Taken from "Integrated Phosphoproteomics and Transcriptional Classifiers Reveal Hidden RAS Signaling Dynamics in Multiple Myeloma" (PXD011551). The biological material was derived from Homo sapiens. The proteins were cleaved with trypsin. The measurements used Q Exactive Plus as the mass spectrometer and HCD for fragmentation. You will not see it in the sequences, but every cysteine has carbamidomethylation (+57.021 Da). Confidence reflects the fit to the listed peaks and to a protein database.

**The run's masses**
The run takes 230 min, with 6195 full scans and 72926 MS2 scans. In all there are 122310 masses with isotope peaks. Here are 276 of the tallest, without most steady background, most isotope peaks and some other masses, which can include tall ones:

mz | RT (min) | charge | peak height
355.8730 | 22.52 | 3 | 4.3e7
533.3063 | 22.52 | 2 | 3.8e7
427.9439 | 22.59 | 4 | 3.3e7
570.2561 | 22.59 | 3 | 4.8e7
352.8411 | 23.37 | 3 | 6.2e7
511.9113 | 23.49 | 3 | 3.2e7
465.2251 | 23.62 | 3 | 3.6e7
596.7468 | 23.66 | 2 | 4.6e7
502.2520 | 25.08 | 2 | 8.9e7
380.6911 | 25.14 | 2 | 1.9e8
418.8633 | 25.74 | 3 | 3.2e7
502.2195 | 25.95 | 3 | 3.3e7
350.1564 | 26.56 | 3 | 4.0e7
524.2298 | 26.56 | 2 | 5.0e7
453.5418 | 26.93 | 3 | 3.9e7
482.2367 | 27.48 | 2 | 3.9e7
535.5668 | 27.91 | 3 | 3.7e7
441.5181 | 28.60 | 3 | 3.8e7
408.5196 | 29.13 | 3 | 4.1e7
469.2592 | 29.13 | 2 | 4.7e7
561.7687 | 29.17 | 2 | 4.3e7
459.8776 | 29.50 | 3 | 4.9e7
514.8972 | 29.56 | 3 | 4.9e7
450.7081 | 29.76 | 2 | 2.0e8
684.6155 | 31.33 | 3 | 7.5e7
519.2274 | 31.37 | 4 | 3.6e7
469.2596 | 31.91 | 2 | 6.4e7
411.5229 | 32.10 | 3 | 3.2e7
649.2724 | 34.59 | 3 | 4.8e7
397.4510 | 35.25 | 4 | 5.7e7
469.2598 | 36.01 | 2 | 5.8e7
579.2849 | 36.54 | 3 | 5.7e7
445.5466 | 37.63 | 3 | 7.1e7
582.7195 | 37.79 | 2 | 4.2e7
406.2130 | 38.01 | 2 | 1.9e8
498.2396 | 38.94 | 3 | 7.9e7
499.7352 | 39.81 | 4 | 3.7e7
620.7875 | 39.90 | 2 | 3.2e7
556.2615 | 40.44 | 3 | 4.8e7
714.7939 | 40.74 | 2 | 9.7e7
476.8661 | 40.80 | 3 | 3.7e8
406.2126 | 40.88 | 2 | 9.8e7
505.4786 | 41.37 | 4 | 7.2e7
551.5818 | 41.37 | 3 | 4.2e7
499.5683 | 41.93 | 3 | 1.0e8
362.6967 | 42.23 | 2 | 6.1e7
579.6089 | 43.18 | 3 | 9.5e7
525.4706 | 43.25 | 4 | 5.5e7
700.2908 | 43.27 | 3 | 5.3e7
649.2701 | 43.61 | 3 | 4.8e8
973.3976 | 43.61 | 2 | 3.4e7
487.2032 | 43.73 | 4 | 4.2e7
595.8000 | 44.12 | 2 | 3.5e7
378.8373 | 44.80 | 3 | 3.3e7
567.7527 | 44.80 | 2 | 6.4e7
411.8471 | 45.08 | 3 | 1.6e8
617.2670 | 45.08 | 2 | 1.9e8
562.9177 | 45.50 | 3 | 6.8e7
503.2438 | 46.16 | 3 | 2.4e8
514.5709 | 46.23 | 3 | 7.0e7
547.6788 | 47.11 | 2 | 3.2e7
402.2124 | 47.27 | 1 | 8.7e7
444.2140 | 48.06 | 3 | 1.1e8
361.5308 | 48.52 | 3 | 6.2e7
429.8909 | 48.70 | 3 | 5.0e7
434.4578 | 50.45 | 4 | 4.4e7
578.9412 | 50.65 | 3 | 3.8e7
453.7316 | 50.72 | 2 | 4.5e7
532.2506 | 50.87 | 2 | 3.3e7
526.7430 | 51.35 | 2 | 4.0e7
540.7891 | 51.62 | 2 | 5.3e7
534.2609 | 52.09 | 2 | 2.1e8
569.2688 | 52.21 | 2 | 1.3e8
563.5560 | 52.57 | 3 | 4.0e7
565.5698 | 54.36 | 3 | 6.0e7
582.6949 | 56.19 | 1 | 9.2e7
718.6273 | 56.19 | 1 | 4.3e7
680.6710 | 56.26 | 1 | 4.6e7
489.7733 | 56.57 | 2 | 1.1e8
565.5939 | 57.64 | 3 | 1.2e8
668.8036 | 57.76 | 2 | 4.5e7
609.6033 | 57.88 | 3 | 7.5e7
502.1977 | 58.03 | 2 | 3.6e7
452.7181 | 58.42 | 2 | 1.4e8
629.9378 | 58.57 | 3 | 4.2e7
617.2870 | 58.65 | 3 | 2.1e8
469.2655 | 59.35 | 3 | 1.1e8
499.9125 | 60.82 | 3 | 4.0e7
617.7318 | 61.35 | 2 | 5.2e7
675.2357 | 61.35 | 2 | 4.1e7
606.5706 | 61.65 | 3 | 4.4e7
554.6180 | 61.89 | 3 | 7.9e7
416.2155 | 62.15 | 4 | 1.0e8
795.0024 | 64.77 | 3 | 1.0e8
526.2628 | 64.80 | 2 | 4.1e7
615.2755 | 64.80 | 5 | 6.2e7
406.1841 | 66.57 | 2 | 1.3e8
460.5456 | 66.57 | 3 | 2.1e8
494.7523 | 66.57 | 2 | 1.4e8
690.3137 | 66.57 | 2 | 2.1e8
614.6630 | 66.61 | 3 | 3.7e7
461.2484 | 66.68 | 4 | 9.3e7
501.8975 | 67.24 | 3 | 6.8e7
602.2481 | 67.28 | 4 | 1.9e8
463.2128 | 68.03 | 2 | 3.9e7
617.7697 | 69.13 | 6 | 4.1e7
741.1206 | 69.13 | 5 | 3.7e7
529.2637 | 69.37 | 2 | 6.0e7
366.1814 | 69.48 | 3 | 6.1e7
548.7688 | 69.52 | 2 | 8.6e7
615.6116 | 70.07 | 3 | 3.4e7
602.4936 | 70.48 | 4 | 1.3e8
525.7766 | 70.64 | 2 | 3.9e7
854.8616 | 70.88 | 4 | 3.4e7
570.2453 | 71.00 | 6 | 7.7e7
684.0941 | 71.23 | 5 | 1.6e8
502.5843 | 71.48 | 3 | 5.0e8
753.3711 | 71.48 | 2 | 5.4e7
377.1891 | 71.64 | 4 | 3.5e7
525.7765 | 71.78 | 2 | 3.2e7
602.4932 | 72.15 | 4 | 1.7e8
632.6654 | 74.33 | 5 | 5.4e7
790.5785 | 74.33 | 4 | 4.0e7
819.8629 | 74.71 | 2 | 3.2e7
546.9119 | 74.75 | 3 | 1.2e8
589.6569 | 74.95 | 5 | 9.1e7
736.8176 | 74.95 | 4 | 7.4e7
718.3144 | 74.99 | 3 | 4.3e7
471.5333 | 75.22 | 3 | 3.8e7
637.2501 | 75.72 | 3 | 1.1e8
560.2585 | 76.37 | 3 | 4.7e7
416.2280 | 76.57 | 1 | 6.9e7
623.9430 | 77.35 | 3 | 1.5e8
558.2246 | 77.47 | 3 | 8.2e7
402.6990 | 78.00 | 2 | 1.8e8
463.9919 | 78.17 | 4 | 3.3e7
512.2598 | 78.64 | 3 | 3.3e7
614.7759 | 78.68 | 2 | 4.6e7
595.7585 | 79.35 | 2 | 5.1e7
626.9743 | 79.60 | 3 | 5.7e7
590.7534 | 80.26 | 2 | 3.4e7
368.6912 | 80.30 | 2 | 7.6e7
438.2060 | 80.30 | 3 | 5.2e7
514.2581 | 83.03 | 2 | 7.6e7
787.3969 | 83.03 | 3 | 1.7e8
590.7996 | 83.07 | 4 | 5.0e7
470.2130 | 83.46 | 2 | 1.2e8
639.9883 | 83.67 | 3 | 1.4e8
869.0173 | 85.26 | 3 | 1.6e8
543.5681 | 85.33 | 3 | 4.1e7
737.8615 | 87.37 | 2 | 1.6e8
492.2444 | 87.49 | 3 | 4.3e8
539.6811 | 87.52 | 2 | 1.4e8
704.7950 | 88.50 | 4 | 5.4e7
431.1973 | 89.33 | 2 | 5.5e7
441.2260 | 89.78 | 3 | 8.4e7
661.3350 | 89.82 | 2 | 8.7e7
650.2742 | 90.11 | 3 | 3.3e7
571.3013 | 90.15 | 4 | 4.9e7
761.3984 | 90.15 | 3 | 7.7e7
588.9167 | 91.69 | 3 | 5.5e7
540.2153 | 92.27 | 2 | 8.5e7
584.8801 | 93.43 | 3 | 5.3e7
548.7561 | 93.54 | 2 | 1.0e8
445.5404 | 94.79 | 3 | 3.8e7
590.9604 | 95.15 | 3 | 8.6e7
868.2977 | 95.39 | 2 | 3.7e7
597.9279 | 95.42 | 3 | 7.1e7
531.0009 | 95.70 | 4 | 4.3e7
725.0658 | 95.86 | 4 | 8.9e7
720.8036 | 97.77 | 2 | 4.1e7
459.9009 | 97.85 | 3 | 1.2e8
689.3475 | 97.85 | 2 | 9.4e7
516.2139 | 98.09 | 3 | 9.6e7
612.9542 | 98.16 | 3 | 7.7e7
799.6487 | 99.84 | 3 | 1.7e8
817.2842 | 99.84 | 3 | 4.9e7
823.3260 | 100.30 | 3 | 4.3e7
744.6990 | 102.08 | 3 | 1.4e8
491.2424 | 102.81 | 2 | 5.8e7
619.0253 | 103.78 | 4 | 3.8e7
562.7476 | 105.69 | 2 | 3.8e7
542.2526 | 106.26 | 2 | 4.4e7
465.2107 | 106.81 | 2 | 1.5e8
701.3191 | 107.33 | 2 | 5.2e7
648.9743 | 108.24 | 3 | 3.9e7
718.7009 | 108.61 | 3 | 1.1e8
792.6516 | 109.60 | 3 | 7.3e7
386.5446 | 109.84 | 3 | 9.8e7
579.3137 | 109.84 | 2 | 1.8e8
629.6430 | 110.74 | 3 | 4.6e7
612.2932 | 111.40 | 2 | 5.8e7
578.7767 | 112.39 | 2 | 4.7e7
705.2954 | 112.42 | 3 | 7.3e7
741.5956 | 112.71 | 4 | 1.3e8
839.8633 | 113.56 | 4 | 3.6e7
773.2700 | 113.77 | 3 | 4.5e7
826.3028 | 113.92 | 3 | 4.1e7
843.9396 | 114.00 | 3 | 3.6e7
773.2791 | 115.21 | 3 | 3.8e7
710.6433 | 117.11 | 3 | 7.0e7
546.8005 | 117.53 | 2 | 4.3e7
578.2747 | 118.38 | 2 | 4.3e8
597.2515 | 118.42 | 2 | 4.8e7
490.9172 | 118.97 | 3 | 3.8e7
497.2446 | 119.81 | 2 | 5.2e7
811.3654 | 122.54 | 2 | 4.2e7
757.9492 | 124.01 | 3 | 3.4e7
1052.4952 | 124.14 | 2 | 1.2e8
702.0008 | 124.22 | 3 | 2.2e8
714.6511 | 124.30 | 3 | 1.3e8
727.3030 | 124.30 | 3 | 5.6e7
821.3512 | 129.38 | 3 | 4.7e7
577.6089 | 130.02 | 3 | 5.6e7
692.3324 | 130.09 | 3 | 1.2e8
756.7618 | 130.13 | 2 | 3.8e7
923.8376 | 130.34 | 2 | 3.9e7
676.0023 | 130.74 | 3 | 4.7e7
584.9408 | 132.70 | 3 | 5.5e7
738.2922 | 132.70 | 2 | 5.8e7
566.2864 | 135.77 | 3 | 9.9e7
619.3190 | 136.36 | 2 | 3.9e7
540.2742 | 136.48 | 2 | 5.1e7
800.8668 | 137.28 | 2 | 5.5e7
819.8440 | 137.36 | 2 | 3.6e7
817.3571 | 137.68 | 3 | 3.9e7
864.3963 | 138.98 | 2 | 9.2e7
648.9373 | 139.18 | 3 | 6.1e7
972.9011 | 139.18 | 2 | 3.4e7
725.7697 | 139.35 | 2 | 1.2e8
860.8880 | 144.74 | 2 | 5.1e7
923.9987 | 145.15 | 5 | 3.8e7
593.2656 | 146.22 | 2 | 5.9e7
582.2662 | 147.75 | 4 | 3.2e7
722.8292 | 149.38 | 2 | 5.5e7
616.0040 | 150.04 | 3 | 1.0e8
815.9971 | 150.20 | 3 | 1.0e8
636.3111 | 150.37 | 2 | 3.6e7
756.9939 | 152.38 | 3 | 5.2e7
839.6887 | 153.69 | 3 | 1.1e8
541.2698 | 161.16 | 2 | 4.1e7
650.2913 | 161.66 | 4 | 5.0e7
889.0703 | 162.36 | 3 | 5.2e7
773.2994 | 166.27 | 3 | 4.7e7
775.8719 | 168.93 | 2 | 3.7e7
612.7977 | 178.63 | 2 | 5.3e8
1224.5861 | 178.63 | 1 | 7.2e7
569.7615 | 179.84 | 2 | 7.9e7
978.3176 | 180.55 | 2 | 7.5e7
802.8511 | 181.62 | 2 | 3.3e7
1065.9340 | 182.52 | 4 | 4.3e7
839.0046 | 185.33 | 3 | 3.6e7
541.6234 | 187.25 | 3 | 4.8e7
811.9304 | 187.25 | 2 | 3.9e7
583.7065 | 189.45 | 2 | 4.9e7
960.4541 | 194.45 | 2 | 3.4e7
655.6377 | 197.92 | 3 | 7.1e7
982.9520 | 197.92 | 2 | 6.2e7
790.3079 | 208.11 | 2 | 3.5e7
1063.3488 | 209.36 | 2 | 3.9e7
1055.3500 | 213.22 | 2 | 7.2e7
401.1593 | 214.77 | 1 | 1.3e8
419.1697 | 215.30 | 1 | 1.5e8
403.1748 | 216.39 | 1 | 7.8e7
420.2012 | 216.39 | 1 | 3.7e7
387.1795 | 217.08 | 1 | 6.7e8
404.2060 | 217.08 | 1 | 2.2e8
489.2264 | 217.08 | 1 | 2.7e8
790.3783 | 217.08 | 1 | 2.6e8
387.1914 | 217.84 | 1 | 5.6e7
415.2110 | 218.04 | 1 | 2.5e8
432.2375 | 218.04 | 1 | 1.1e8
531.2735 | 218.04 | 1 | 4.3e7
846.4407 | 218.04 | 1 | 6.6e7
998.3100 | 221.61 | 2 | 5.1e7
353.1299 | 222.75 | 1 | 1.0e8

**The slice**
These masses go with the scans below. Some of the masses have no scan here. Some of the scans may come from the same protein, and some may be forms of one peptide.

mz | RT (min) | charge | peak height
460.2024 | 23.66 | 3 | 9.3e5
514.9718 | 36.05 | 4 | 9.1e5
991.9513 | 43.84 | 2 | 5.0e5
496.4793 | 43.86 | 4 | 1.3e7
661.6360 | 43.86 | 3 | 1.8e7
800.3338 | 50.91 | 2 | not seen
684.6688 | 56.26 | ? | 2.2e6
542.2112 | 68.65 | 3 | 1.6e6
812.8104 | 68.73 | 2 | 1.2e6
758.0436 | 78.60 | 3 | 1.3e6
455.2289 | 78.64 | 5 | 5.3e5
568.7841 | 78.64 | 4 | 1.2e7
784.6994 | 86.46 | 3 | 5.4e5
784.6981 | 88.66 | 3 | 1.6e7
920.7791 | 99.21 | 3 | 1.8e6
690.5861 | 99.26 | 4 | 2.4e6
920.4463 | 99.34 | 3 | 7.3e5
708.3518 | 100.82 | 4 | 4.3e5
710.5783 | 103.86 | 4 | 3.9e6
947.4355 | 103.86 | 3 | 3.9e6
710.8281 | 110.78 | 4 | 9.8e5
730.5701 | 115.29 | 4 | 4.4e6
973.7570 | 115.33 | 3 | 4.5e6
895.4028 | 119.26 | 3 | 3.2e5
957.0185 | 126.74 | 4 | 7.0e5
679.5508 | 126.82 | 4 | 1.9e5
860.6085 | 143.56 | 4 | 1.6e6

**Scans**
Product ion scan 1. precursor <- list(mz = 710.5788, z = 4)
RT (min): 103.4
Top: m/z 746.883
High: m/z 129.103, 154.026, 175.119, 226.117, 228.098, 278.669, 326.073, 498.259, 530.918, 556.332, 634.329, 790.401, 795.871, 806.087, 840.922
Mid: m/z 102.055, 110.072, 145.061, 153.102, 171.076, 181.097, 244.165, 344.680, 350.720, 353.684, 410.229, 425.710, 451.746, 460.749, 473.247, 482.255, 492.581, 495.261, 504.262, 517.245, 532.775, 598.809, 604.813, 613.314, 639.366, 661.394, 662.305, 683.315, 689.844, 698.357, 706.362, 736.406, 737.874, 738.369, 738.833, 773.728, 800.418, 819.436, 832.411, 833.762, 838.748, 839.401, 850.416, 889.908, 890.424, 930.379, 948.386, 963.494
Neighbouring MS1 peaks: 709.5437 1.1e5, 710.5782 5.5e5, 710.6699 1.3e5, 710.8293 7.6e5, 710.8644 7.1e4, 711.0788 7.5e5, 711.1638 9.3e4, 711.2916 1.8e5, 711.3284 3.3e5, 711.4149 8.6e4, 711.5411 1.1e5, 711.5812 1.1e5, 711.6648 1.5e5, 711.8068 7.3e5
Proposed peptide: SGT(+79.97)PPRQGSITSPQANEQSVT(+79.97)PQRR
Confidence: 80%
Lower-ranked matches: SGT(+79.97)PPRQGSITSPQANEQS(+79.97)VTPQRR [10%]; S(+79.97)GTPPRQGSITSPQANEQSVT(+79.97)PQRR [5%]
The site of the modification is ambiguous.
Protein: Serine/arginine repetitive matrix protein 2 (SRRM2, Q9UQ35)
Matched peaks (top candidate):
imm E	102.06
b2+	145.06
y1+	175.12
internal-PQ	226.12
b3-H3PO4+	228.10
y4++	278.67
b3+	326.07
b7-H3PO4++	353.68
b9-H3PO4++	425.71
b10-H3PO4++	482.26
y8-H2O++	517.25
y13+++	530.92
b11-H3PO4++	532.78
y4+	556.33
y10-H3PO4++	598.81
y11-H3PO4++	634.33
y5-H3PO4+	639.37
y11++	683.32
y12-H3PO4++	698.36
b7-H3PO4+	706.36
y12-NH3++	738.83
y13-H3PO4++	746.88
y14-H3PO4++	790.40
y13++	795.87
y22+++	838.75
y14++	839.40
y15-H3PO4++	840.92
b9-H3PO4+	850.42
y15++	889.91
b9-H2O+	930.38
b9+	948.39
b10-H3PO4+	963.49

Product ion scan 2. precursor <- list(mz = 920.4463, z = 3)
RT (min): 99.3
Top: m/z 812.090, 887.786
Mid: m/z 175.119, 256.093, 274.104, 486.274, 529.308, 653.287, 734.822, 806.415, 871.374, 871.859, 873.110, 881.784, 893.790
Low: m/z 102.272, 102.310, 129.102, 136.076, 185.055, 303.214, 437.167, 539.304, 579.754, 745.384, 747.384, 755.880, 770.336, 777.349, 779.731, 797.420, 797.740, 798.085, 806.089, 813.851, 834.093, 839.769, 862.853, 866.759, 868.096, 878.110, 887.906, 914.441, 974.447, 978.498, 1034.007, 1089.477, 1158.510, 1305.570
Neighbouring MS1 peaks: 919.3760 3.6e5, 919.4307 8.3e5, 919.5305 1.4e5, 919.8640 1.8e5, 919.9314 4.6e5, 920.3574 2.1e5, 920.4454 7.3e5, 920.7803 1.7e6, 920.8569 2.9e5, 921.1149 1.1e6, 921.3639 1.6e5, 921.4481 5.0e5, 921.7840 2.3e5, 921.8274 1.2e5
Proposed peptide: SGT(+79.97)PPRQGSITSPQANEQSVTPQRR
Confidence: 30%
Lower-ranked matches: S(+79.97)GTPPRQGSITSPQANEQSVTPQRR [25%]
The site of the modification is ambiguous.
Protein: Serine/arginine repetitive matrix protein 2 (SRRM2, Q9UQ35), if the peptide is right
Matched peaks (top candidate):
y1+	175.12
y8++	486.27
y4-NH3+	539.30
y13-NH3++	747.38
y13++	755.88
y22+++	812.09
parent-H3PO4+++	887.79
parent-H2O+++	914.44
y18++	978.50
y19-NH3++	1034.01

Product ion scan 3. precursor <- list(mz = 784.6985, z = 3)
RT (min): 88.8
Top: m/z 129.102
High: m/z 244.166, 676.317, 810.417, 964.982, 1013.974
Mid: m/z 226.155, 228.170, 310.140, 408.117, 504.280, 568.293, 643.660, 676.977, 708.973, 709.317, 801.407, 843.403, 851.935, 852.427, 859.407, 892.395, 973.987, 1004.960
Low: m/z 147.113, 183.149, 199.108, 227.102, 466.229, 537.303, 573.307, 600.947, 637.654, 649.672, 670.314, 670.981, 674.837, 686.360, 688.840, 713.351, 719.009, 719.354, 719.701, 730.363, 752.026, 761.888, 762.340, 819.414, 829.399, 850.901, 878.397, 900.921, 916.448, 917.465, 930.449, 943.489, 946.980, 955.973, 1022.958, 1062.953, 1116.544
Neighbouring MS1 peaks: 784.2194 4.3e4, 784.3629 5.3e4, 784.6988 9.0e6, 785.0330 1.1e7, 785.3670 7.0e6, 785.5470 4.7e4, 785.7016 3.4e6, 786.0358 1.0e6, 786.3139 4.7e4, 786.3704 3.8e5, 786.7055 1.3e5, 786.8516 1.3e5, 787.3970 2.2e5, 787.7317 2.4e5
Proposed peptide: VKPET(+79.97)PPRQSHSGSIS(+79.97)PYPK
Confidence: 75%
Lower-ranked matches: VKPET(+79.97)PPRQSHS(+79.97)GSISPYPK [10%]; VKPET(+79.97)PPRQSHSGS(+79.97)ISPYPK [5%]
The site of the modification is ambiguous.
Protein: Serine/arginine repetitive matrix protein 2 (SRRM2, Q9UQ35)
Matched peaks (top candidate):
y1-H2O+	129.10
y1+	147.11
y2-H2O+	226.16
b2+	228.17
y2+	244.17
internal-PET(+79.97)	408.12
y4+	504.28
b5-H3PO4+	537.30
y5-H3PO4+	573.31
y18+++	708.97
y13-H3PO4++	713.35
parent-H3PO4+++	752.03
y14-H3PO4++	761.89
y13++	762.34
y15-H3PO4++	810.42
b7+	829.40
y15-NH3++	850.90
y15++	859.41
y16-H3PO4++	900.92
y9-H3PO4+	917.47
y18-H3PO4++	1013.97
y18++	1062.95

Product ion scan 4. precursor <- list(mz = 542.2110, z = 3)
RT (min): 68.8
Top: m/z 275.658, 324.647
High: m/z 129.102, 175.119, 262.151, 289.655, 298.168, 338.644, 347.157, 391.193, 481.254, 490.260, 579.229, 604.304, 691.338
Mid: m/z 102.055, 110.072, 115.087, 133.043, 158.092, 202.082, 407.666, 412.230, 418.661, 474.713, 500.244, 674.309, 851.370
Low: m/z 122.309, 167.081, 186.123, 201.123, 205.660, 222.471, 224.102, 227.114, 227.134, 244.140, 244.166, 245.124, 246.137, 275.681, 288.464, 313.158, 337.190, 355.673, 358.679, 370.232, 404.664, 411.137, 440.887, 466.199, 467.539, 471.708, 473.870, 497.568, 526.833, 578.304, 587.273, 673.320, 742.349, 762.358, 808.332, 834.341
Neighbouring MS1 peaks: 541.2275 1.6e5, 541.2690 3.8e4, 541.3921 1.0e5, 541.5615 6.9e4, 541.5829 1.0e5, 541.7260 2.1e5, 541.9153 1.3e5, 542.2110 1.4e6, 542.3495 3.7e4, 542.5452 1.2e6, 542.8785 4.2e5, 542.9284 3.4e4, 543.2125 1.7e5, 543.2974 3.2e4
Proposed peptide: SRS(+79.97)VS(+79.97)PCSNVESR
Confidence: 90%
Lower-ranked matches: S(+79.97)RSVS(+79.97)PCSNVESR [5%]
The site of the modification is ambiguous.
Protein: Serine/arginine repetitive matrix protein 2 (SRRM2, Q9UQ35)
Matched peaks (top candidate):
imm E	102.06
imm C(cam)	133.04
y1-NH3+	158.09
y1+	175.12
internal-SN	202.08
b2-NH3+	227.11
b2+	244.14
y2-NH3+	245.12
y2+	262.15
b3-H3PO4+	313.16
b6-H3PO4++	338.64
y3+	391.19
b3+	411.14
b4-H3PO4+	412.23
b7-H3PO4++	418.66
y8-NH3++	466.20
y8++	474.71
y4+	490.26
b5-H3PO4+	579.23
y5-NH3+	587.27
y5+	604.30
y6-H2O+	673.32
y6-NH3+	674.31
y6+	691.34
y7-NH3+	834.34
y7+	851.37

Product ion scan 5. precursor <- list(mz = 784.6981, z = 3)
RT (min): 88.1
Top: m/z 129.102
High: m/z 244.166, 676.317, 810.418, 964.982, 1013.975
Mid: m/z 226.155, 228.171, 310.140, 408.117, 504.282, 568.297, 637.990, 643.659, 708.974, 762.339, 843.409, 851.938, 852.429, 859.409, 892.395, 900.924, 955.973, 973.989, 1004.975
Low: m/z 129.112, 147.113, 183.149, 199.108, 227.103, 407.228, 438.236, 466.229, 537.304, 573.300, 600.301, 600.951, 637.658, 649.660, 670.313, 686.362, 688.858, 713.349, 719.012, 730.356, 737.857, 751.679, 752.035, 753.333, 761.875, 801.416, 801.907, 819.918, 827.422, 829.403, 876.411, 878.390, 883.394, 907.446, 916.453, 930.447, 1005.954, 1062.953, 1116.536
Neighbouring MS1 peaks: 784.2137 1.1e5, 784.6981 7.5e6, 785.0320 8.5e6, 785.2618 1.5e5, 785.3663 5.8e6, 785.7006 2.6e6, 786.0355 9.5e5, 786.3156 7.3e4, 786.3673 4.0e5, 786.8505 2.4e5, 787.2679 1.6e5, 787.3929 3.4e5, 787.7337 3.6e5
Proposed peptide: VKPET(+79.97)PPRQSHSGSIS(+79.97)PYPK
Confidence: 60%
Lower-ranked matches: VKPET(+79.97)PPRQSHS(+79.97)GSISPYPK [15%]; VKPET(+79.97)PPRQSHSGS(+79.97)ISPYPK [10%]; VKPET(+79.97)PPRQS(+79.97)HSGSISPYPK [5%]
The site of the modification is ambiguous.
Protein: Serine/arginine repetitive matrix protein 2 (SRRM2, Q9UQ35)
Matched peaks (top candidate):
y1-H2O+	129.10
imm R	129.11
y1+	147.11
y2-H2O+	226.16
b2+	228.17
y2+	244.17
y3+	407.23
internal-PET(+79.97)	408.12
y4+	504.28
b5-H3PO4+	537.30
y5-H3PO4+	573.30
y18+++	708.97
y19+++	751.68
parent-H3PO4+++	752.04
y15-H3PO4++	810.42
y15++	859.41
y16-H3PO4++	900.92
y18-H3PO4++	1013.98
y18++	1062.95

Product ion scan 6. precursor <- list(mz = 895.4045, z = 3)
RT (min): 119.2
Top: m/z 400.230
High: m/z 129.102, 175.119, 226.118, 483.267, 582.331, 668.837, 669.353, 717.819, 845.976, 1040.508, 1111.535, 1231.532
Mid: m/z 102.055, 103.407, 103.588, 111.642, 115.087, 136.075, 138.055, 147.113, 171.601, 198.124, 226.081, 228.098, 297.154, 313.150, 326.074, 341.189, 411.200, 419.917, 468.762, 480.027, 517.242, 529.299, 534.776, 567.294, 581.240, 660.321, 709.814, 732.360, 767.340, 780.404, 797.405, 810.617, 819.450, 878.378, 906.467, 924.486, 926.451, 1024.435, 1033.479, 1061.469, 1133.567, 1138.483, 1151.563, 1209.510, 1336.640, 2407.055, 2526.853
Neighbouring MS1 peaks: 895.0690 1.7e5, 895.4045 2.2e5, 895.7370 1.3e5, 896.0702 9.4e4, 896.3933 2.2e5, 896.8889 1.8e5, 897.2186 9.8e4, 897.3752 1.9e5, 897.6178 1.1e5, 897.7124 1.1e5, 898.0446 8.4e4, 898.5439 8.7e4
Proposed peptide: SGT(+79.97)PPRQGSITSPQANEQSVT(+79.97)PQR picked at isotope +1
Confidence: 65%
Lower-ranked matches: S(+79.97)GTPPRQGSITSPQANEQSVT(+79.97)PQR picked at isotope +1 [20%]
The site of the modification is ambiguous.
Protein: Serine/arginine repetitive matrix protein 2 (SRRM2, Q9UQ35)
Matched peaks (top candidate):
imm E	102.06
y1+	175.12
internal-PQ-CO	198.12
internal-PQ	226.12
b3-H3PO4+	228.10
internal-PQA	297.15
internal-SPQ	313.15
b3+	326.07
y3+	400.23
y4-H3PO4+	483.27
y4+	581.24
y5-H3PO4+	582.33
y12-H3PO4++	668.84
y6-H3PO4+	669.35
y12++	717.82
y6+	767.34
y7-NH3+	878.38
y8-H3PO4+	926.45
y8+	1024.44
a10+	1033.48
y9-H3PO4+	1040.51
b10+	1061.47
y10-H3PO4+	1111.54
y9+	1138.48
b12-H3PO4+	1151.56
y10+	1209.51
b12-H2O+	1231.53
y12-H3PO4+	1336.64

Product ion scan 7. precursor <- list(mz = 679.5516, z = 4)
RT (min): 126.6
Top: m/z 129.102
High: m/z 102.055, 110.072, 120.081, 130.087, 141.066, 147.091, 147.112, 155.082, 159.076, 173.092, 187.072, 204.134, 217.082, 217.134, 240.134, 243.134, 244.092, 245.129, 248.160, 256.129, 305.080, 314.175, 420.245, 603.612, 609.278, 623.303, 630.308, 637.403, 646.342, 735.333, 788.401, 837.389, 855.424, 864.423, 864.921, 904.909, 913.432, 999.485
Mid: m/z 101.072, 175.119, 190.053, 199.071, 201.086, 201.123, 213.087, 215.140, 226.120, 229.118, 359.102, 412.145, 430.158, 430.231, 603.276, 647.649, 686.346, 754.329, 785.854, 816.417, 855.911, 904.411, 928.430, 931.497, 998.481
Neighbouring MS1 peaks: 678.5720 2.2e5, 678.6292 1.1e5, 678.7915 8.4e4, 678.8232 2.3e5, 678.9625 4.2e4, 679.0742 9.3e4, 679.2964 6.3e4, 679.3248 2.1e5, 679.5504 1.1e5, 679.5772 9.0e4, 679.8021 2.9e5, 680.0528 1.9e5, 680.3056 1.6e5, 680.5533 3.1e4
Proposed peptide: GEGDAPFSEPGTTSTQRPSS(+79.97)PETATK
Confidence: 50%
Lower-ranked matches: GEGDAPFSEPGTTSTQRPS(+79.97)SPETATK [15%]; GEGDAPFSEPGTTS(+79.97)TQRPSSPETATK [15%]; GEGDAPFSEPGTTST(+79.97)QRPSSPETATK [10%]
The site of the modification is ambiguous.
Protein: Serine/arginine repetitive matrix protein 2 (SRRM2, Q9UQ35)
Matched peaks (top candidate):
imm Q	101.07
imm E	102.06
imm F	120.08
y1-H2O+	129.10
y1-NH3+	130.09
y1+	147.11
a2+	159.08
b2+	187.07
b3+	244.09
y2+	248.16
internal-PGT	256.13
b5-H2O+	412.15
y4+	420.25
b5+	430.16
y17+++	609.28
y6+	646.34
y13-H3PO4++	686.35
y13++	735.33
y14++	785.85
y17-H3PO4++	864.42
y17-H3PO4++ iso1	864.92
y17-H2O++	904.41
y17-NH3++	904.91
y17++	913.43

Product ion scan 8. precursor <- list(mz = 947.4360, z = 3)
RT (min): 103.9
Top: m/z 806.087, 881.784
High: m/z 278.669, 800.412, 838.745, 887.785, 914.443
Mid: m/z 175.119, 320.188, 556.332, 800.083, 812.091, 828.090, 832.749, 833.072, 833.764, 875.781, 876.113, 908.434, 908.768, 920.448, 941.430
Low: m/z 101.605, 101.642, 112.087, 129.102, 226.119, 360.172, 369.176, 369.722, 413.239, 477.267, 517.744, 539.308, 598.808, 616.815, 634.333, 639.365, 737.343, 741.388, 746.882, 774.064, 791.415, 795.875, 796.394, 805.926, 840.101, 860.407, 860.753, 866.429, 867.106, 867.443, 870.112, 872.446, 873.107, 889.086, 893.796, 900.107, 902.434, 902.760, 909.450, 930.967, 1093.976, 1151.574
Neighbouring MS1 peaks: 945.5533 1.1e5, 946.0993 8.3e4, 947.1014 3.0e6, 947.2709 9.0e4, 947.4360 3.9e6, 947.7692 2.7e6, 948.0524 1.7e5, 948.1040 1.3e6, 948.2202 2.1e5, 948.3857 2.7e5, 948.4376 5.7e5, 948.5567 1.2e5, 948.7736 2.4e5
Proposed peptide: SGT(+79.97)PPRQGSITSPQANEQSVT(+79.97)PQRR picked at isotope +1
Confidence: 45%
Lower-ranked matches: S(+79.97)GTPPRQGSITSPQANEQSVT(+79.97)PQRR picked at isotope +1 [30%]; SGTPPRQGSITS(+79.97)PQANEQSVT(+79.97)PQRR picked at isotope +1 [10%]
The site of the modification is ambiguous.
Protein: Serine/arginine repetitive matrix protein 2 (SRRM2, Q9UQ35)
Matched peaks (top candidate):
imm R-NH3	112.09
y1+	175.12
y4++	278.67
y5-H3PO4++	320.19
y5-H2O++	360.17
y5++	369.18
y6-H3PO4++	369.72
y7-H3PO4++	413.24
y8-H3PO4++	477.27
y8-NH3++	517.74
y4-NH3+	539.31
y4+	556.33
y10-H3PO4++	598.81
y11-H3PO4++	634.33
y5-H3PO4+	639.37
y5+	737.34
y13-H3PO4++	746.88
y13++	795.88
y22+++	838.75
parent-H3PO4+++	914.44
parent-NH3+++	941.43
b12-H3PO4+	1151.57

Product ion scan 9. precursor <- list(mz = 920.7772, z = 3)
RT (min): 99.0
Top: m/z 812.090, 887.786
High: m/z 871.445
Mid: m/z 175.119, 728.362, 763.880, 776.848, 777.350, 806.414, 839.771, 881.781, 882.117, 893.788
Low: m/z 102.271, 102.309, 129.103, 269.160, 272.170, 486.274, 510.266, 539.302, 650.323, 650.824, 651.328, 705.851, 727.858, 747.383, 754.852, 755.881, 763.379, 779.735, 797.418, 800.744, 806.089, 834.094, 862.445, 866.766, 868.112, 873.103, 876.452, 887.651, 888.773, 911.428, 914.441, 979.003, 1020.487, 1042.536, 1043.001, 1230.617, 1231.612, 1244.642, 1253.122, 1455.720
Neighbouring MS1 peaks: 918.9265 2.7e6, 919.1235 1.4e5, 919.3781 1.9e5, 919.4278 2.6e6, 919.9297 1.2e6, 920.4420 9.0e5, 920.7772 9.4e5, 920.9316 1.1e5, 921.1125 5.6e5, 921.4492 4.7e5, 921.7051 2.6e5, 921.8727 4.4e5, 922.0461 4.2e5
Proposed peptide: SGT(+79.97)PPRQGSITSPQANEQSVTPQRR picked at isotope +1
Confidence: 30%
Lower-ranked matches: S(+79.97)GTPPRQGSITSPQANEQSVTPQRR picked at isotope +1 [20%]
The site of the modification is ambiguous.
Protein: Serine/arginine repetitive matrix protein 2 (SRRM2, Q9UQ35), if the peptide is right
Matched peaks (top candidate):
y1+	175.12
y8++	486.27
y4-NH3+	539.30
y13-NH3++	747.38
y13++	755.88
b8-H3PO4+	763.38
y22+++	812.09
parent-H3PO4+++	887.79
parent-H2O+++	914.44
y19++	1042.54

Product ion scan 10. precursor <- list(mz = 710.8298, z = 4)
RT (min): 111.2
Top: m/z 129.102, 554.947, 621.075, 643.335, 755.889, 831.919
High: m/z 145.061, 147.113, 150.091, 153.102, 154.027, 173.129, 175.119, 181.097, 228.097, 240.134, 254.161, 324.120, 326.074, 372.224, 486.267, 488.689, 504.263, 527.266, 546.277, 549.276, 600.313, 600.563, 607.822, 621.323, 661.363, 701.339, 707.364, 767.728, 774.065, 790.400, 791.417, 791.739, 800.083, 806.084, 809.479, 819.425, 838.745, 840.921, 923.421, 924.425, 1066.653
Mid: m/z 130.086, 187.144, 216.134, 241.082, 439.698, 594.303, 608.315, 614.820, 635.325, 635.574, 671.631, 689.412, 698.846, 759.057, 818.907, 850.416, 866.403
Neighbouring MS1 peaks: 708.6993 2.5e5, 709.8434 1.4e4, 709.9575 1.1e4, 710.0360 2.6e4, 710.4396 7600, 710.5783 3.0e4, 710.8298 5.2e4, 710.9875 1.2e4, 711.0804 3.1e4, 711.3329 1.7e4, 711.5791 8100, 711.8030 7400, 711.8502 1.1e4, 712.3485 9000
Proposed peptide: SGT(+79.97)PPRQGSITS(+79.97)PQANEQSVTPQRR picked at isotope +1
Confidence: 80%
Protein: Serine/arginine repetitive matrix protein 2 (SRRM2, Q9UQ35), if the peptide is right
Matched peaks:
b2+	145.06
y1+	175.12
b3-H3PO4+	228.10
b3+	326.07
y8++	486.27
y13+++	504.26
y10++	607.82
y11++	643.34
y12-NH3++	698.85
y12++	707.36
y13++	755.89
y14-H3PO4++	790.40
y22+++	838.75
y15-H3PO4++	840.92
b9-H3PO4+	850.42

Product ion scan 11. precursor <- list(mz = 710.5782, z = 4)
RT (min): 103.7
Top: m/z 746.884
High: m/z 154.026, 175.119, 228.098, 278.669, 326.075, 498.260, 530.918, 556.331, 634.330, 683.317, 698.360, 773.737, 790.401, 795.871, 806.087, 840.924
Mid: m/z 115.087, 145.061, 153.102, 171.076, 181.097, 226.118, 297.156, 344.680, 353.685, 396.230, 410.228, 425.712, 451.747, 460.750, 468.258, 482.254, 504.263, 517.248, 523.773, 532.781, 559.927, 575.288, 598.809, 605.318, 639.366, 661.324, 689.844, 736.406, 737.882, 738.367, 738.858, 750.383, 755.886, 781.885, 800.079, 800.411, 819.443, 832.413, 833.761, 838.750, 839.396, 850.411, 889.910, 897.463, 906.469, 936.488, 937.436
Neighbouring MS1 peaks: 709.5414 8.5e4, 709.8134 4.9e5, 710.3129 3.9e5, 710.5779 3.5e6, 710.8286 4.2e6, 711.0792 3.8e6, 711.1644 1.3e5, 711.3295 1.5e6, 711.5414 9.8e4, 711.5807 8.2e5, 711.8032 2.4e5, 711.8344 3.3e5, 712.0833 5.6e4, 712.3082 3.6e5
Proposed peptide: SGT(+79.97)PPRQGSITSPQANEQSVT(+79.97)PQRR
Confidence: 75%
Lower-ranked matches: SGT(+79.97)PPRQGSITSPQANEQS(+79.97)VTPQRR [10%]; S(+79.97)GTPPRQGSITSPQANEQSVT(+79.97)PQRR [10%]
The site of the modification is ambiguous.
Protein: Serine/arginine repetitive matrix protein 2 (SRRM2, Q9UQ35)
Matched peaks (top candidate):
b2+	145.06
y1+	175.12
internal-PQ	226.12
b3-H3PO4+	228.10
y4++	278.67
internal-PQA	297.16
b3+	326.08
b7-H3PO4++	353.69
b9-H3PO4++	425.71
b10-H3PO4++	482.25
y8-H2O++	517.25
y13+++	530.92
b11-H3PO4++	532.78
y4+	556.33
y14+++	559.93
y10-H3PO4++	598.81
y11-H3PO4++	634.33
y5-H3PO4+	639.37
y11++	683.32
y12-H3PO4++	698.36
y13-H3PO4++	746.88
y14-H3PO4++	790.40
y13++	795.87
y22+++	838.75
y14++	839.40
y15-H3PO4++	840.92
b9-H3PO4+	850.41
y15++	889.91
y16-H3PO4++	897.46

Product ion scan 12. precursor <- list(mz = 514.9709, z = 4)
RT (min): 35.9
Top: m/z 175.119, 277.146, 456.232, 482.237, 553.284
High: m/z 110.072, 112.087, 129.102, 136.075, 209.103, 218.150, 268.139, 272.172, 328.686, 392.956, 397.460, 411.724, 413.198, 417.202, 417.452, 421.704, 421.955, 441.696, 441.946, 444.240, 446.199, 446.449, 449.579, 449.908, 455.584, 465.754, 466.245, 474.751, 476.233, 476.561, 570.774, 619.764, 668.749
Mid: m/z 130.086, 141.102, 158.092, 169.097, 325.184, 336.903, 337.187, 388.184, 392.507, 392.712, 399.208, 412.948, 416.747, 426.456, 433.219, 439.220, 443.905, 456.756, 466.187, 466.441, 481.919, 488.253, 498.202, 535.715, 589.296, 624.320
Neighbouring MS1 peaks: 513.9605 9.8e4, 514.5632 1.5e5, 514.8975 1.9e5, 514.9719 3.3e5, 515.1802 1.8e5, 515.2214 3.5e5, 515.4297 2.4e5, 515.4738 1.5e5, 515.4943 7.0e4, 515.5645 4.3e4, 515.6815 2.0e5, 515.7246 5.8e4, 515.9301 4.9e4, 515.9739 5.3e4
Proposed peptide: HASSS(+79.97)PES(+79.97)PKPAPAPGSHR
Confidence: 55%
Lower-ranked matches: HAS(+79.97)SSPES(+79.97)PKPAPAPGSHR [10%]; HASS(+79.97)SPES(+79.97)PKPAPAPGSHR [10%]; HASS(+79.97)S(+79.97)PESPKPAPAPGSHR [5%]
The site of the modification is ambiguous.
Protein: Serine/arginine repetitive matrix protein 2 (SRRM2, Q9UQ35), if the peptide is right
Matched peaks (top candidate):
imm H	110.07
imm R-NH3	112.09
y1-NH3+	158.09
y1+	175.12
b2+	209.10
a3+	268.14
y5++	277.15
internal-PAPA	337.19
y3+	399.21
y4+	456.23
b10-H3PO4++	535.72
y5+	553.28
b12-H3PO4++	619.76
y6+	624.32
b12++	668.75

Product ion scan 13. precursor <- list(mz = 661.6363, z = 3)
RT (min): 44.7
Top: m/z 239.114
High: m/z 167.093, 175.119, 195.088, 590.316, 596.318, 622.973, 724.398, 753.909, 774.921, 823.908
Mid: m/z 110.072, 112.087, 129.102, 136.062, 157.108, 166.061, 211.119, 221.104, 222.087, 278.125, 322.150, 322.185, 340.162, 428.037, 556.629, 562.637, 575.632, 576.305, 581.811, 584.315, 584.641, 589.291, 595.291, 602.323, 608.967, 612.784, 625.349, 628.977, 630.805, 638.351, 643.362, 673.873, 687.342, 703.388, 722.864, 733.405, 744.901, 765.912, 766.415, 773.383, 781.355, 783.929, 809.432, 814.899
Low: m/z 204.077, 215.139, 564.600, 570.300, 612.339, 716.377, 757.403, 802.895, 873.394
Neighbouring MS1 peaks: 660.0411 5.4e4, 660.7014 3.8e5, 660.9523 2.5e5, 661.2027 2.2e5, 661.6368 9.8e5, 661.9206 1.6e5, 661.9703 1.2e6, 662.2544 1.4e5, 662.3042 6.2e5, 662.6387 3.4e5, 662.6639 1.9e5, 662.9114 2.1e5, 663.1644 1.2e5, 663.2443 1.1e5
Proposed peptide: THTTALAGRS(+79.97)PS(+79.97)PASGRR
Confidence: 95%
Protein: Serine/arginine repetitive matrix protein 2 (SRRM2, Q9UQ35)
Matched peaks:
imm H	110.07
imm R-NH3	112.09
y1-H2O+	157.11
y1+	175.12
a2+	211.12
b2-H2O+	221.10
b2+	239.11
b3-H2O+	322.15
y6++	322.19
b3+	340.16
y6-H2O+	625.35
parent-H3PO4+++	628.98
y12-H3PO4++	630.81
y6+	643.36
y13-H3PO4++	687.34
y14-H3PO4++	722.86
y15-H3PO4++	773.38
y8-H3PO4+	809.43
y16-H3PO4++	823.91

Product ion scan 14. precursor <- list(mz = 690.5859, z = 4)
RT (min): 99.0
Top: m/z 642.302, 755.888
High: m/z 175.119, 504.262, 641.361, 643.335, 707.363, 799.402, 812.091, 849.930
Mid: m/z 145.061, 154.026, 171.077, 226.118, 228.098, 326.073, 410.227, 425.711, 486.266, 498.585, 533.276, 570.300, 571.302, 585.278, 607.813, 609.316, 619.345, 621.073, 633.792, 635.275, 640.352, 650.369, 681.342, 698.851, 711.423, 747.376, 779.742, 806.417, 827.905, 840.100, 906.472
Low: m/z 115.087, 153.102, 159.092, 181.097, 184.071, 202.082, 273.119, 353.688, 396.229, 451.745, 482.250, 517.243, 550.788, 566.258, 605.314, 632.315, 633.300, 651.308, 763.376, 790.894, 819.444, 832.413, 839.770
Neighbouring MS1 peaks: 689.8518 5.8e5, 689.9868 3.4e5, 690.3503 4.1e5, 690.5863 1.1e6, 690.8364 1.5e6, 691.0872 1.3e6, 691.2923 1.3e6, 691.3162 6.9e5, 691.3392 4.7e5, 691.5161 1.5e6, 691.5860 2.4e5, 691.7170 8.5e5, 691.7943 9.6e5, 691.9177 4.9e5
Proposed peptide: SGT(+79.97)PPRQGSITSPQANEQSVTPQRR
Confidence: 95%
Protein: Serine/arginine repetitive matrix protein 2 (SRRM2, Q9UQ35)
Matched peaks:
b2+	145.06
y1+	175.12
internal-PQ	226.12
b3-H3PO4+	228.10
internal-QGS	273.12
b3+	326.07
b7-H3PO4++	353.69
b9-H3PO4++	425.71
b10-H3PO4++	482.25
y8++	486.27
y13+++	504.26
y14+++	533.28
y9++	550.79
y10++	607.81
y22++++	609.32
y5-NH3+	640.35
y11++	643.34
y12-NH3++	698.85
y12++	707.36
y13++	755.89
b8-H3PO4+	763.38
y21+++	779.74
y14-NH3++	790.89
y14++	799.40
y22+++	812.09
y15++	849.93
y16++	906.47

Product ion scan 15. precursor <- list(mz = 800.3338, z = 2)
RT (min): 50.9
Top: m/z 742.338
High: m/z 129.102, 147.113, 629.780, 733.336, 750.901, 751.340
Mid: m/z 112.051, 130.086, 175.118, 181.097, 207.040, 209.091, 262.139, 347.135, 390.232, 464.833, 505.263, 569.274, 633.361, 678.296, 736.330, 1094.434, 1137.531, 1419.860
Proposed peptide: (-17.03)-QPSS(+79.97)PYEDKDKDK
Confidence: 80%
Lower-ranked matches: (-17.03)-QPS(+79.97)SPYEDKDKDK [20%]
The site of the modification is ambiguous.
Protein: Serine/arginine repetitive matrix protein 2 (SRRM2, Q9UQ35)
Matched peaks (top candidate):
y1-H2O+	129.10
y1-NH3+	130.09
y1+	147.11
a2+	181.10
b2+	209.09
y2+	262.14
y3+	390.23
y4+	505.26
y9++	569.27
y5+	633.36
b12-H3PO4++	678.30
parent-H3PO4++	751.34
y9+	1137.53

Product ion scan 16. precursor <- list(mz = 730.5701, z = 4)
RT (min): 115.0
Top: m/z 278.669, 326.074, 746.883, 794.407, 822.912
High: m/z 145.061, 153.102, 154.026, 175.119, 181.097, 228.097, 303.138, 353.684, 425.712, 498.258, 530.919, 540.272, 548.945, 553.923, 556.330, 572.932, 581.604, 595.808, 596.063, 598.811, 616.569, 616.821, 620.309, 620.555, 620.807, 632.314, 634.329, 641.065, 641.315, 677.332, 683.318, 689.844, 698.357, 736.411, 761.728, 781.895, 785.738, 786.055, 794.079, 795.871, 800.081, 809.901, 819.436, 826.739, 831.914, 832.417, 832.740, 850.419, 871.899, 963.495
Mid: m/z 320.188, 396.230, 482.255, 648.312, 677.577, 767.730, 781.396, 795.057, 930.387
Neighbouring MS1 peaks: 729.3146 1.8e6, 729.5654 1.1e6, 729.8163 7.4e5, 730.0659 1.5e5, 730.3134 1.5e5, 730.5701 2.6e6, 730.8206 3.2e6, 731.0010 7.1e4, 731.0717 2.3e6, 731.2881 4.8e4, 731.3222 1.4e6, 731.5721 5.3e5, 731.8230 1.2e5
Relative to scan 14, this peptide measures about 159.94 Da heavier. Shared peaks include scan 14's b2+, b3+ and y1+.
Proposed peptide: SGT(+79.97)PPRQGSITS(+79.97)PQANEQSVT(+79.97)PQRR
Confidence: 70%
Lower-ranked matches: SGT(+79.97)PPRQGSITS(+79.97)PQANEQS(+79.97)VTPQRR [10%]; S(+79.97)GTPPRQGSITS(+79.97)PQANEQSVT(+79.97)PQRR [10%]
The site of the modification is ambiguous.
Protein: Serine/arginine repetitive matrix protein 2 (SRRM2, Q9UQ35)
Matched peaks (top candidate):
b2+	145.06
y1+	175.12
b3-H3PO4+	228.10
y4++	278.67
y5-H3PO4++	320.19
b3+	326.07
b7-H3PO4++	353.68
b9-H3PO4++	425.71
b10-H3PO4++	482.26
y13+++	530.92
y4+	556.33
y10-H3PO4++	598.81
y11-H3PO4++	634.33
y11++	683.32
y12-H3PO4++	698.36
y13-H3PO4++	746.88
y13++	795.87
b9-H3PO4+	850.42
b9-H2O+	930.39
b10-H3PO4+	963.50

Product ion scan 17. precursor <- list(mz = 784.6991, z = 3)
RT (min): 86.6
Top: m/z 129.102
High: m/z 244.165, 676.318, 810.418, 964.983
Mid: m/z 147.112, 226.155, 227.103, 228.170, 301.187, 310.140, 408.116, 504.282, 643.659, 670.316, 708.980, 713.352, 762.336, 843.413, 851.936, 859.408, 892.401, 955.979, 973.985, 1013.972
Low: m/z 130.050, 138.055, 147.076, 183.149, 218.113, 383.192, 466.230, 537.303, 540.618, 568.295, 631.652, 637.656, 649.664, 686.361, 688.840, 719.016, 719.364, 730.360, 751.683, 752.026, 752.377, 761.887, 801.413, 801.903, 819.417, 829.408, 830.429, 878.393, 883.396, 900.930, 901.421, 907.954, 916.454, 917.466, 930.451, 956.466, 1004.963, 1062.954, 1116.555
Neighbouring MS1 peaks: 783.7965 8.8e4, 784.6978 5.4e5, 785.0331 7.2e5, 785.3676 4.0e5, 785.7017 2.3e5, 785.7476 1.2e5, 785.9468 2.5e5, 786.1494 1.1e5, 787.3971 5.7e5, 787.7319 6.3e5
Proposed peptide: VKPET(+79.97)PPRQSHSGSIS(+79.97)PYPK
Confidence: 70%
Lower-ranked matches: VKPET(+79.97)PPRQSHSGS(+79.97)ISPYPK [15%]; VKPET(+79.97)PPRQSHS(+79.97)GSISPYPK [10%]
The site of the modification is ambiguous.
Protein: Serine/arginine repetitive matrix protein 2 (SRRM2, Q9UQ35)
Matched peaks (top candidate):
y1-H2O+	129.10
y1+	147.11
y2-H2O+	226.16
b2+	228.17
y2+	244.17
internal-PET(+79.97)	408.12
y4+	504.28
b5-H3PO4+	537.30
y18+++	708.98
y14-H3PO4++	761.89
y15-H3PO4++	810.42
y15++	859.41
y16-H3PO4++	900.93
y9-H3PO4+	917.47
y18-H3PO4++	1013.97
y18++	1062.95

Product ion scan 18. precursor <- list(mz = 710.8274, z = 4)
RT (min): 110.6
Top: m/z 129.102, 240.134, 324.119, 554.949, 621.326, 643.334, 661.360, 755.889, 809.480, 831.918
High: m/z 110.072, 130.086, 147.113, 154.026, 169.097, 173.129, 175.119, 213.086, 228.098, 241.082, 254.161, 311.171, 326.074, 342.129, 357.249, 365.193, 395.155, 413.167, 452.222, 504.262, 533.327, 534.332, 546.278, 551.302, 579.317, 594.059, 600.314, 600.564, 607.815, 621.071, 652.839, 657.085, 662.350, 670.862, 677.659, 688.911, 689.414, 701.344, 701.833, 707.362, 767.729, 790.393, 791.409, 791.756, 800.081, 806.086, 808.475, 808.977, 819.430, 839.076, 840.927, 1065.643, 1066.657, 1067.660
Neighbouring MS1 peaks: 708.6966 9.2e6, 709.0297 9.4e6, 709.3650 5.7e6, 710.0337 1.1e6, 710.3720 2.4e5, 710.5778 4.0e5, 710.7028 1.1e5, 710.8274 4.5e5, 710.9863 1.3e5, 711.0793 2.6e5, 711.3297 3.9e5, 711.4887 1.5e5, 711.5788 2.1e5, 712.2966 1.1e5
Proposed peptide: SGT(+79.97)PPRQGSITS(+79.97)PQANEQSVTPQRR picked at isotope +1
Confidence: 60%
Lower-ranked matches: S(+79.97)GTPPRQGSITS(+79.97)PQANEQSVTPQRR picked at isotope +1 [25%]
The site of the modification is ambiguous.
Protein: Serine/arginine repetitive matrix protein 2 (SRRM2, Q9UQ35)
Matched peaks (top candidate):
y1+	175.12
b3-H3PO4+	228.10
b3+	326.07
y13+++	504.26
y10++	607.82
y11++	643.33
y12++	707.36
y13++	755.89
y14-H3PO4++	790.39
y15-H3PO4++	840.93

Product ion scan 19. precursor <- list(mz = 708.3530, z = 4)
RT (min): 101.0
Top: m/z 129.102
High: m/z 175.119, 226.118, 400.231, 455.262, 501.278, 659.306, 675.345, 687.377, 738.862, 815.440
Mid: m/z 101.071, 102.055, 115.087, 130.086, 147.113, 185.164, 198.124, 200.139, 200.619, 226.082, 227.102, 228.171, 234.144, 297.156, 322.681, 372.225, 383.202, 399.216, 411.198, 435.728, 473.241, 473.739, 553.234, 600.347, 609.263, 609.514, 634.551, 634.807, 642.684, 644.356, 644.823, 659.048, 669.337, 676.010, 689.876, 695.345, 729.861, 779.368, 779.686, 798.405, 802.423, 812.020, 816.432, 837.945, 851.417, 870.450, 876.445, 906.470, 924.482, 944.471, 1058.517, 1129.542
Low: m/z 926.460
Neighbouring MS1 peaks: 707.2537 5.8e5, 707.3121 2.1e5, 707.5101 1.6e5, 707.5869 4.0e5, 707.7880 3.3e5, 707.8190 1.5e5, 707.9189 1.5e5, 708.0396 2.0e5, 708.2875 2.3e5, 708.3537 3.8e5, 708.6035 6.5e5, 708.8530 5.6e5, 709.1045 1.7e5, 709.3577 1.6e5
Proposed peptide: VKSGT(+79.97)PPRQGSITSPQANEQSVTPQR
Confidence: 85%
Lower-ranked matches: VKS(+79.97)GTPPRQGSITSPQANEQSVTPQR [10%]
The site of the modification is ambiguous.
Protein: Serine/arginine repetitive matrix protein 2 (SRRM2, Q9UQ35)
Matched peaks (top candidate):
imm Q	101.07
imm E	102.06
y1+	175.12
internal-PQ-CO	198.12
y3++	200.62
internal-PQ	226.12
b2+	228.17
internal-PQA	297.16
b4+	372.23
y3-NH3+	383.20
y7-H2O++	399.22
y3+	400.23
internal-PQAN	411.20
b5-H3PO4+	455.26
y4+	501.28
b5+	553.23
y5+	600.35
b12++	644.82
y6+	687.38
b14-H3PO4++	689.88
b13++	695.35
b14-H2O++	729.86
b14++	738.86
y7-NH3+	798.41
b16-H3PO4++	802.42
y7+	815.44
b17-H3PO4++	837.95
b16++	851.42
y8-H2O+	926.46
y8+	944.47
y9+	1058.52
y10+	1129.54

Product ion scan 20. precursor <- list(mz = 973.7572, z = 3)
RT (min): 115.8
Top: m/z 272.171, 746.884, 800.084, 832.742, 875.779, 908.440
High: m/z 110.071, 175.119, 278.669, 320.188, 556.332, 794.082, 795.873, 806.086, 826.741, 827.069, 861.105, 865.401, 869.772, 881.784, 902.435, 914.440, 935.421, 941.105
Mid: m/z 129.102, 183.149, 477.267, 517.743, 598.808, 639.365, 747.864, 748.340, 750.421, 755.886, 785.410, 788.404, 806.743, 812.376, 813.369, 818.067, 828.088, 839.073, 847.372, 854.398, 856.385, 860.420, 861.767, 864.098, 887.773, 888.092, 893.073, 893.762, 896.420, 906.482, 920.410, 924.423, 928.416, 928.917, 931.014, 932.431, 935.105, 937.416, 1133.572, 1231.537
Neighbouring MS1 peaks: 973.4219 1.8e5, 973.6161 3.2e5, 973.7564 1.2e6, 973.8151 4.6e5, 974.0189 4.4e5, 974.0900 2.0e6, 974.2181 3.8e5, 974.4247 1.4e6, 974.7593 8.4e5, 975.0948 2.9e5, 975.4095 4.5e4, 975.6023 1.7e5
Proposed peptide: SGT(+79.97)PPRQGSITS(+79.97)PQANEQSVT(+79.97)PQRR
Confidence: 35%
Lower-ranked matches: S(+79.97)GTPPRQGSITS(+79.97)PQANEQSVT(+79.97)PQRR [30%]; S(+79.97)GT(+79.97)PPRQGSITSPQANEQSVT(+79.97)PQRR [5%]; SGTPPRQGS(+79.97)ITS(+79.97)PQANEQSVT(+79.97)PQRR [5%]
The site of the modification is ambiguous.
Protein: Serine/arginine repetitive matrix protein 2 (SRRM2, Q9UQ35), if the peptide is right
Matched peaks (top candidate):
y1+	175.12
y4++	278.67
y5-H3PO4++	320.19
y8-H3PO4++	477.27
y8-NH3++	517.74
y4+	556.33
y10-H3PO4++	598.81
y5-H3PO4+	639.37
y13-H3PO4++	746.88
y13++	795.87
y22+++	865.40
parent-H3PO4+++	941.11
b12-H3PO4+	1231.54

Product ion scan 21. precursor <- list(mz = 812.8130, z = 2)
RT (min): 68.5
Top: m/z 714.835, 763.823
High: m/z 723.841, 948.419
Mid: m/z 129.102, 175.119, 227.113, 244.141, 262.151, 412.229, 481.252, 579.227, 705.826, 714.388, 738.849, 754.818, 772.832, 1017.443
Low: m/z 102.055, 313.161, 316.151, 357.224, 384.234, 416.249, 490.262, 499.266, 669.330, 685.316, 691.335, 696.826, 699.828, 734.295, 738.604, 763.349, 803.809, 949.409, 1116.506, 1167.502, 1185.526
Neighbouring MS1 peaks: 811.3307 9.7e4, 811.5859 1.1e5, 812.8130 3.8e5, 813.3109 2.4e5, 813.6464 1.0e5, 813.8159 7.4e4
Same neutral mass as scan 4, at another charge and at about the same time. The peaks in common include scan 4's b2+, y1+, y2+, y4+ and y6+.
Proposed peptide: SRS(+79.97)VS(+79.97)PCSNVESR
Confidence: 95%
Protein: Serine/arginine repetitive matrix protein 2 (SRRM2, Q9UQ35)
Matched peaks:
imm E	102.06
y1+	175.12
b2-NH3+	227.11
b2+	244.14
y2+	262.15
b3-H3PO4+	313.16
internal-VES	316.15
b4-H3PO4+	412.23
y4+	490.26
b5-H3PO4+	579.23
y6+	691.34
parent-H3PO4++	763.82
parent-H2O++	803.81
y8+	948.42
y9-H3PO4+	1017.44
y10-H3PO4+	1116.51

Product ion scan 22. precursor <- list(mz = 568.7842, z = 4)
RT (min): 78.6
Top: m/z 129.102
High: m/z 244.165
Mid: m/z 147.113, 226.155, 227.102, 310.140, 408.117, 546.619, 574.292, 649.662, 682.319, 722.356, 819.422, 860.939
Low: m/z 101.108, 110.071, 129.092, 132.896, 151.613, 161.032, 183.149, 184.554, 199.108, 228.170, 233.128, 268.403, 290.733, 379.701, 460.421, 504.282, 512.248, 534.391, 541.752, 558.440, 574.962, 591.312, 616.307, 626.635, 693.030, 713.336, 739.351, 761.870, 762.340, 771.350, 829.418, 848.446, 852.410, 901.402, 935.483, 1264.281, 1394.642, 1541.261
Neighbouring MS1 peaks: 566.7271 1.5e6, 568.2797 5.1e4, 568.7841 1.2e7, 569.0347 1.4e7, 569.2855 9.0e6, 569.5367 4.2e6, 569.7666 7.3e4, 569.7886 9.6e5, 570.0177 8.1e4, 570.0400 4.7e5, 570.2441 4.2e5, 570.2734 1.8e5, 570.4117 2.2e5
Proposed peptide: VKPET(+79.97)PPRQSHSGSISPYPK
Confidence: 90%
Protein: Serine/arginine repetitive matrix protein 2 (SRRM2, Q9UQ35)
Matched peaks:
imm K	101.11
imm H	110.07
y1-H2O+	129.10
y1+	147.11
y2-H2O+	226.16
b2+	228.17
y2+	244.17
internal-PET(+79.97)	408.12
y4+	504.28
y15+++	546.62
y5-NH3+	574.29
y5+	591.31
y18+++	682.32
y15++	819.42
y8+	848.45
y16-H3PO4++	860.94
y9+	935.48

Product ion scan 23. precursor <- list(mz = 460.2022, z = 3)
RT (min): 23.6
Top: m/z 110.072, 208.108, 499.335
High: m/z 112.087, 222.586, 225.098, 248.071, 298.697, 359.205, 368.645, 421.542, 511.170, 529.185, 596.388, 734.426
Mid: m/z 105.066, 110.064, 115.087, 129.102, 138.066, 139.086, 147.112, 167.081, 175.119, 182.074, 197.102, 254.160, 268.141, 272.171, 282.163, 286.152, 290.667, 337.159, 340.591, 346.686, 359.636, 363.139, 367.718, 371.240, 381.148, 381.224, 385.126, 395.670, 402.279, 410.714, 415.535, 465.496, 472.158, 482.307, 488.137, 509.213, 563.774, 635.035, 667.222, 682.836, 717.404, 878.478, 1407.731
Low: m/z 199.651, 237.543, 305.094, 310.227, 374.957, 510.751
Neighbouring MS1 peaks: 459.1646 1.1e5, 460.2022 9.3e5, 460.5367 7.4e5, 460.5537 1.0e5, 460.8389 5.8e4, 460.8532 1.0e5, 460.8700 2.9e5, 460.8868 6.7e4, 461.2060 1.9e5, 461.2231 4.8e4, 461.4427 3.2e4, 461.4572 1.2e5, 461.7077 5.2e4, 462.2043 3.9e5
Proposed peptide: HSCSGSS(+79.97)PPRVK
Confidence: 65%
Lower-ranked matches: HSCSGS(+79.97)SPPRVK [30%]
The site of the modification is ambiguous.
Protein: Serine/arginine repetitive matrix protein 2 (SRRM2, Q9UQ35)
Matched peaks (top candidate):
imm H	110.07
imm R-NH3	112.09
y1-H2O+	129.10
y1+	147.11
a2+	197.10
b2+	225.10
internal-SC	248.07
internal-PR	254.16
y5++	298.70
b3+	385.13
y3+	402.28
b4+	472.16
y4-NH3+	482.31
y4+	499.34
b5-H2O+	511.17
b5+	529.19
y5+	596.39

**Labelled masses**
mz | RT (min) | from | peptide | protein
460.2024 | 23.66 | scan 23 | HSCSGSS(+79.97)PPRVK (site uncertain) | SRRM2
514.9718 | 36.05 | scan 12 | HASSS(+79.97)PES(+79.97)PKPAPAPGSHR (uncertain) | SRRM2, if the peptide is right
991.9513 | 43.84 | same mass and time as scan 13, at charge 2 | THTTALAGRS(+79.97)PS(+79.97)PASGRR | SRRM2
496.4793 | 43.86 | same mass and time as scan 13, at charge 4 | THTTALAGRS(+79.97)PS(+79.97)PASGRR | SRRM2
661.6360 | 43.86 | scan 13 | THTTALAGRS(+79.97)PS(+79.97)PASGRR | SRRM2
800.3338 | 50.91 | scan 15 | (-17.03)-QPSS(+79.97)PYEDKDKDK (site uncertain) | SRRM2
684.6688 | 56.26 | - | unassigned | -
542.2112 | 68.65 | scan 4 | SRS(+79.97)VS(+79.97)PCSNVESR (site uncertain) | SRRM2
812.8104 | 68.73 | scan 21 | SRS(+79.97)VS(+79.97)PCSNVESR | SRRM2
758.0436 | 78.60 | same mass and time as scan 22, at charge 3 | VKPET(+79.97)PPRQSHSGSISPYPK | SRRM2
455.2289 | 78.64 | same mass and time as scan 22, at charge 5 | VKPET(+79.97)PPRQSHSGSISPYPK | SRRM2
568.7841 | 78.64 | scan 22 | VKPET(+79.97)PPRQSHSGSISPYPK | SRRM2
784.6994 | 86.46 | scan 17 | VKPET(+79.97)PPRQSHSGSIS(+79.97)PYPK (site uncertain) | SRRM2
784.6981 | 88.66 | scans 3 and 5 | VKPET(+79.97)PPRQSHSGSIS(+79.97)PYPK (site uncertain) | SRRM2
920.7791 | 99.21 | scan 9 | SGT(+79.97)PPRQGSITSPQANEQSVTPQRR picked at isotope +1 (only a guess) | SRRM2, if the peptide is right
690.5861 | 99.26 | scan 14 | SGT(+79.97)PPRQGSITSPQANEQSVTPQRR | SRRM2
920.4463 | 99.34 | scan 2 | SGT(+79.97)PPRQGSITSPQANEQSVTPQRR (only a guess) | SRRM2, if the peptide is right
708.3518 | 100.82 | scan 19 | VKSGT(+79.97)PPRQGSITSPQANEQSVTPQR (site uncertain) | SRRM2
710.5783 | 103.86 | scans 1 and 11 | SGT(+79.97)PPRQGSITSPQANEQSVT(+79.97)PQRR (site uncertain) | SRRM2
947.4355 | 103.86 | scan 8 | SGT(+79.97)PPRQGSITSPQANEQSVT(+79.97)PQRR picked at isotope +1 (site uncertain) | SRRM2
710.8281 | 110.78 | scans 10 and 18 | SGT(+79.97)PPRQGSITS(+79.97)PQANEQSVTPQRR picked at isotope +1 (uncertain) | SRRM2, if the peptide is right
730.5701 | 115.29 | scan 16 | SGT(+79.97)PPRQGSITS(+79.97)PQANEQSVT(+79.97)PQRR (site uncertain) | SRRM2
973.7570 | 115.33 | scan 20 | SGT(+79.97)PPRQGSITS(+79.97)PQANEQSVT(+79.97)PQRR (only a guess) | SRRM2, if the peptide is right
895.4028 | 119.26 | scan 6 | SGT(+79.97)PPRQGSITSPQANEQSVT(+79.97)PQR picked at isotope +1 (site uncertain) | SRRM2
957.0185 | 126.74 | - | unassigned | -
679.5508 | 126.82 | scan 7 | GEGDAPFSEPGTTSTQRPSS(+79.97)PETATK (site uncertain) | SRRM2
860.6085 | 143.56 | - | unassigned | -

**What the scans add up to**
- Scans 1, 3, 4, 5, 6, 7, 8, 11, 13, 14, 15, 16, 17, 18, 19, 21, 22 and 23: 9 peptides of Serine/arginine repetitive matrix protein 2 (SRRM2, Q9UQ35). These scans cover residues 286-342, 844-870, 889-900, 950-962 and 979-998 of its 2752 residues. Scans 2, 9, 10, 12 and 20 may belong here too.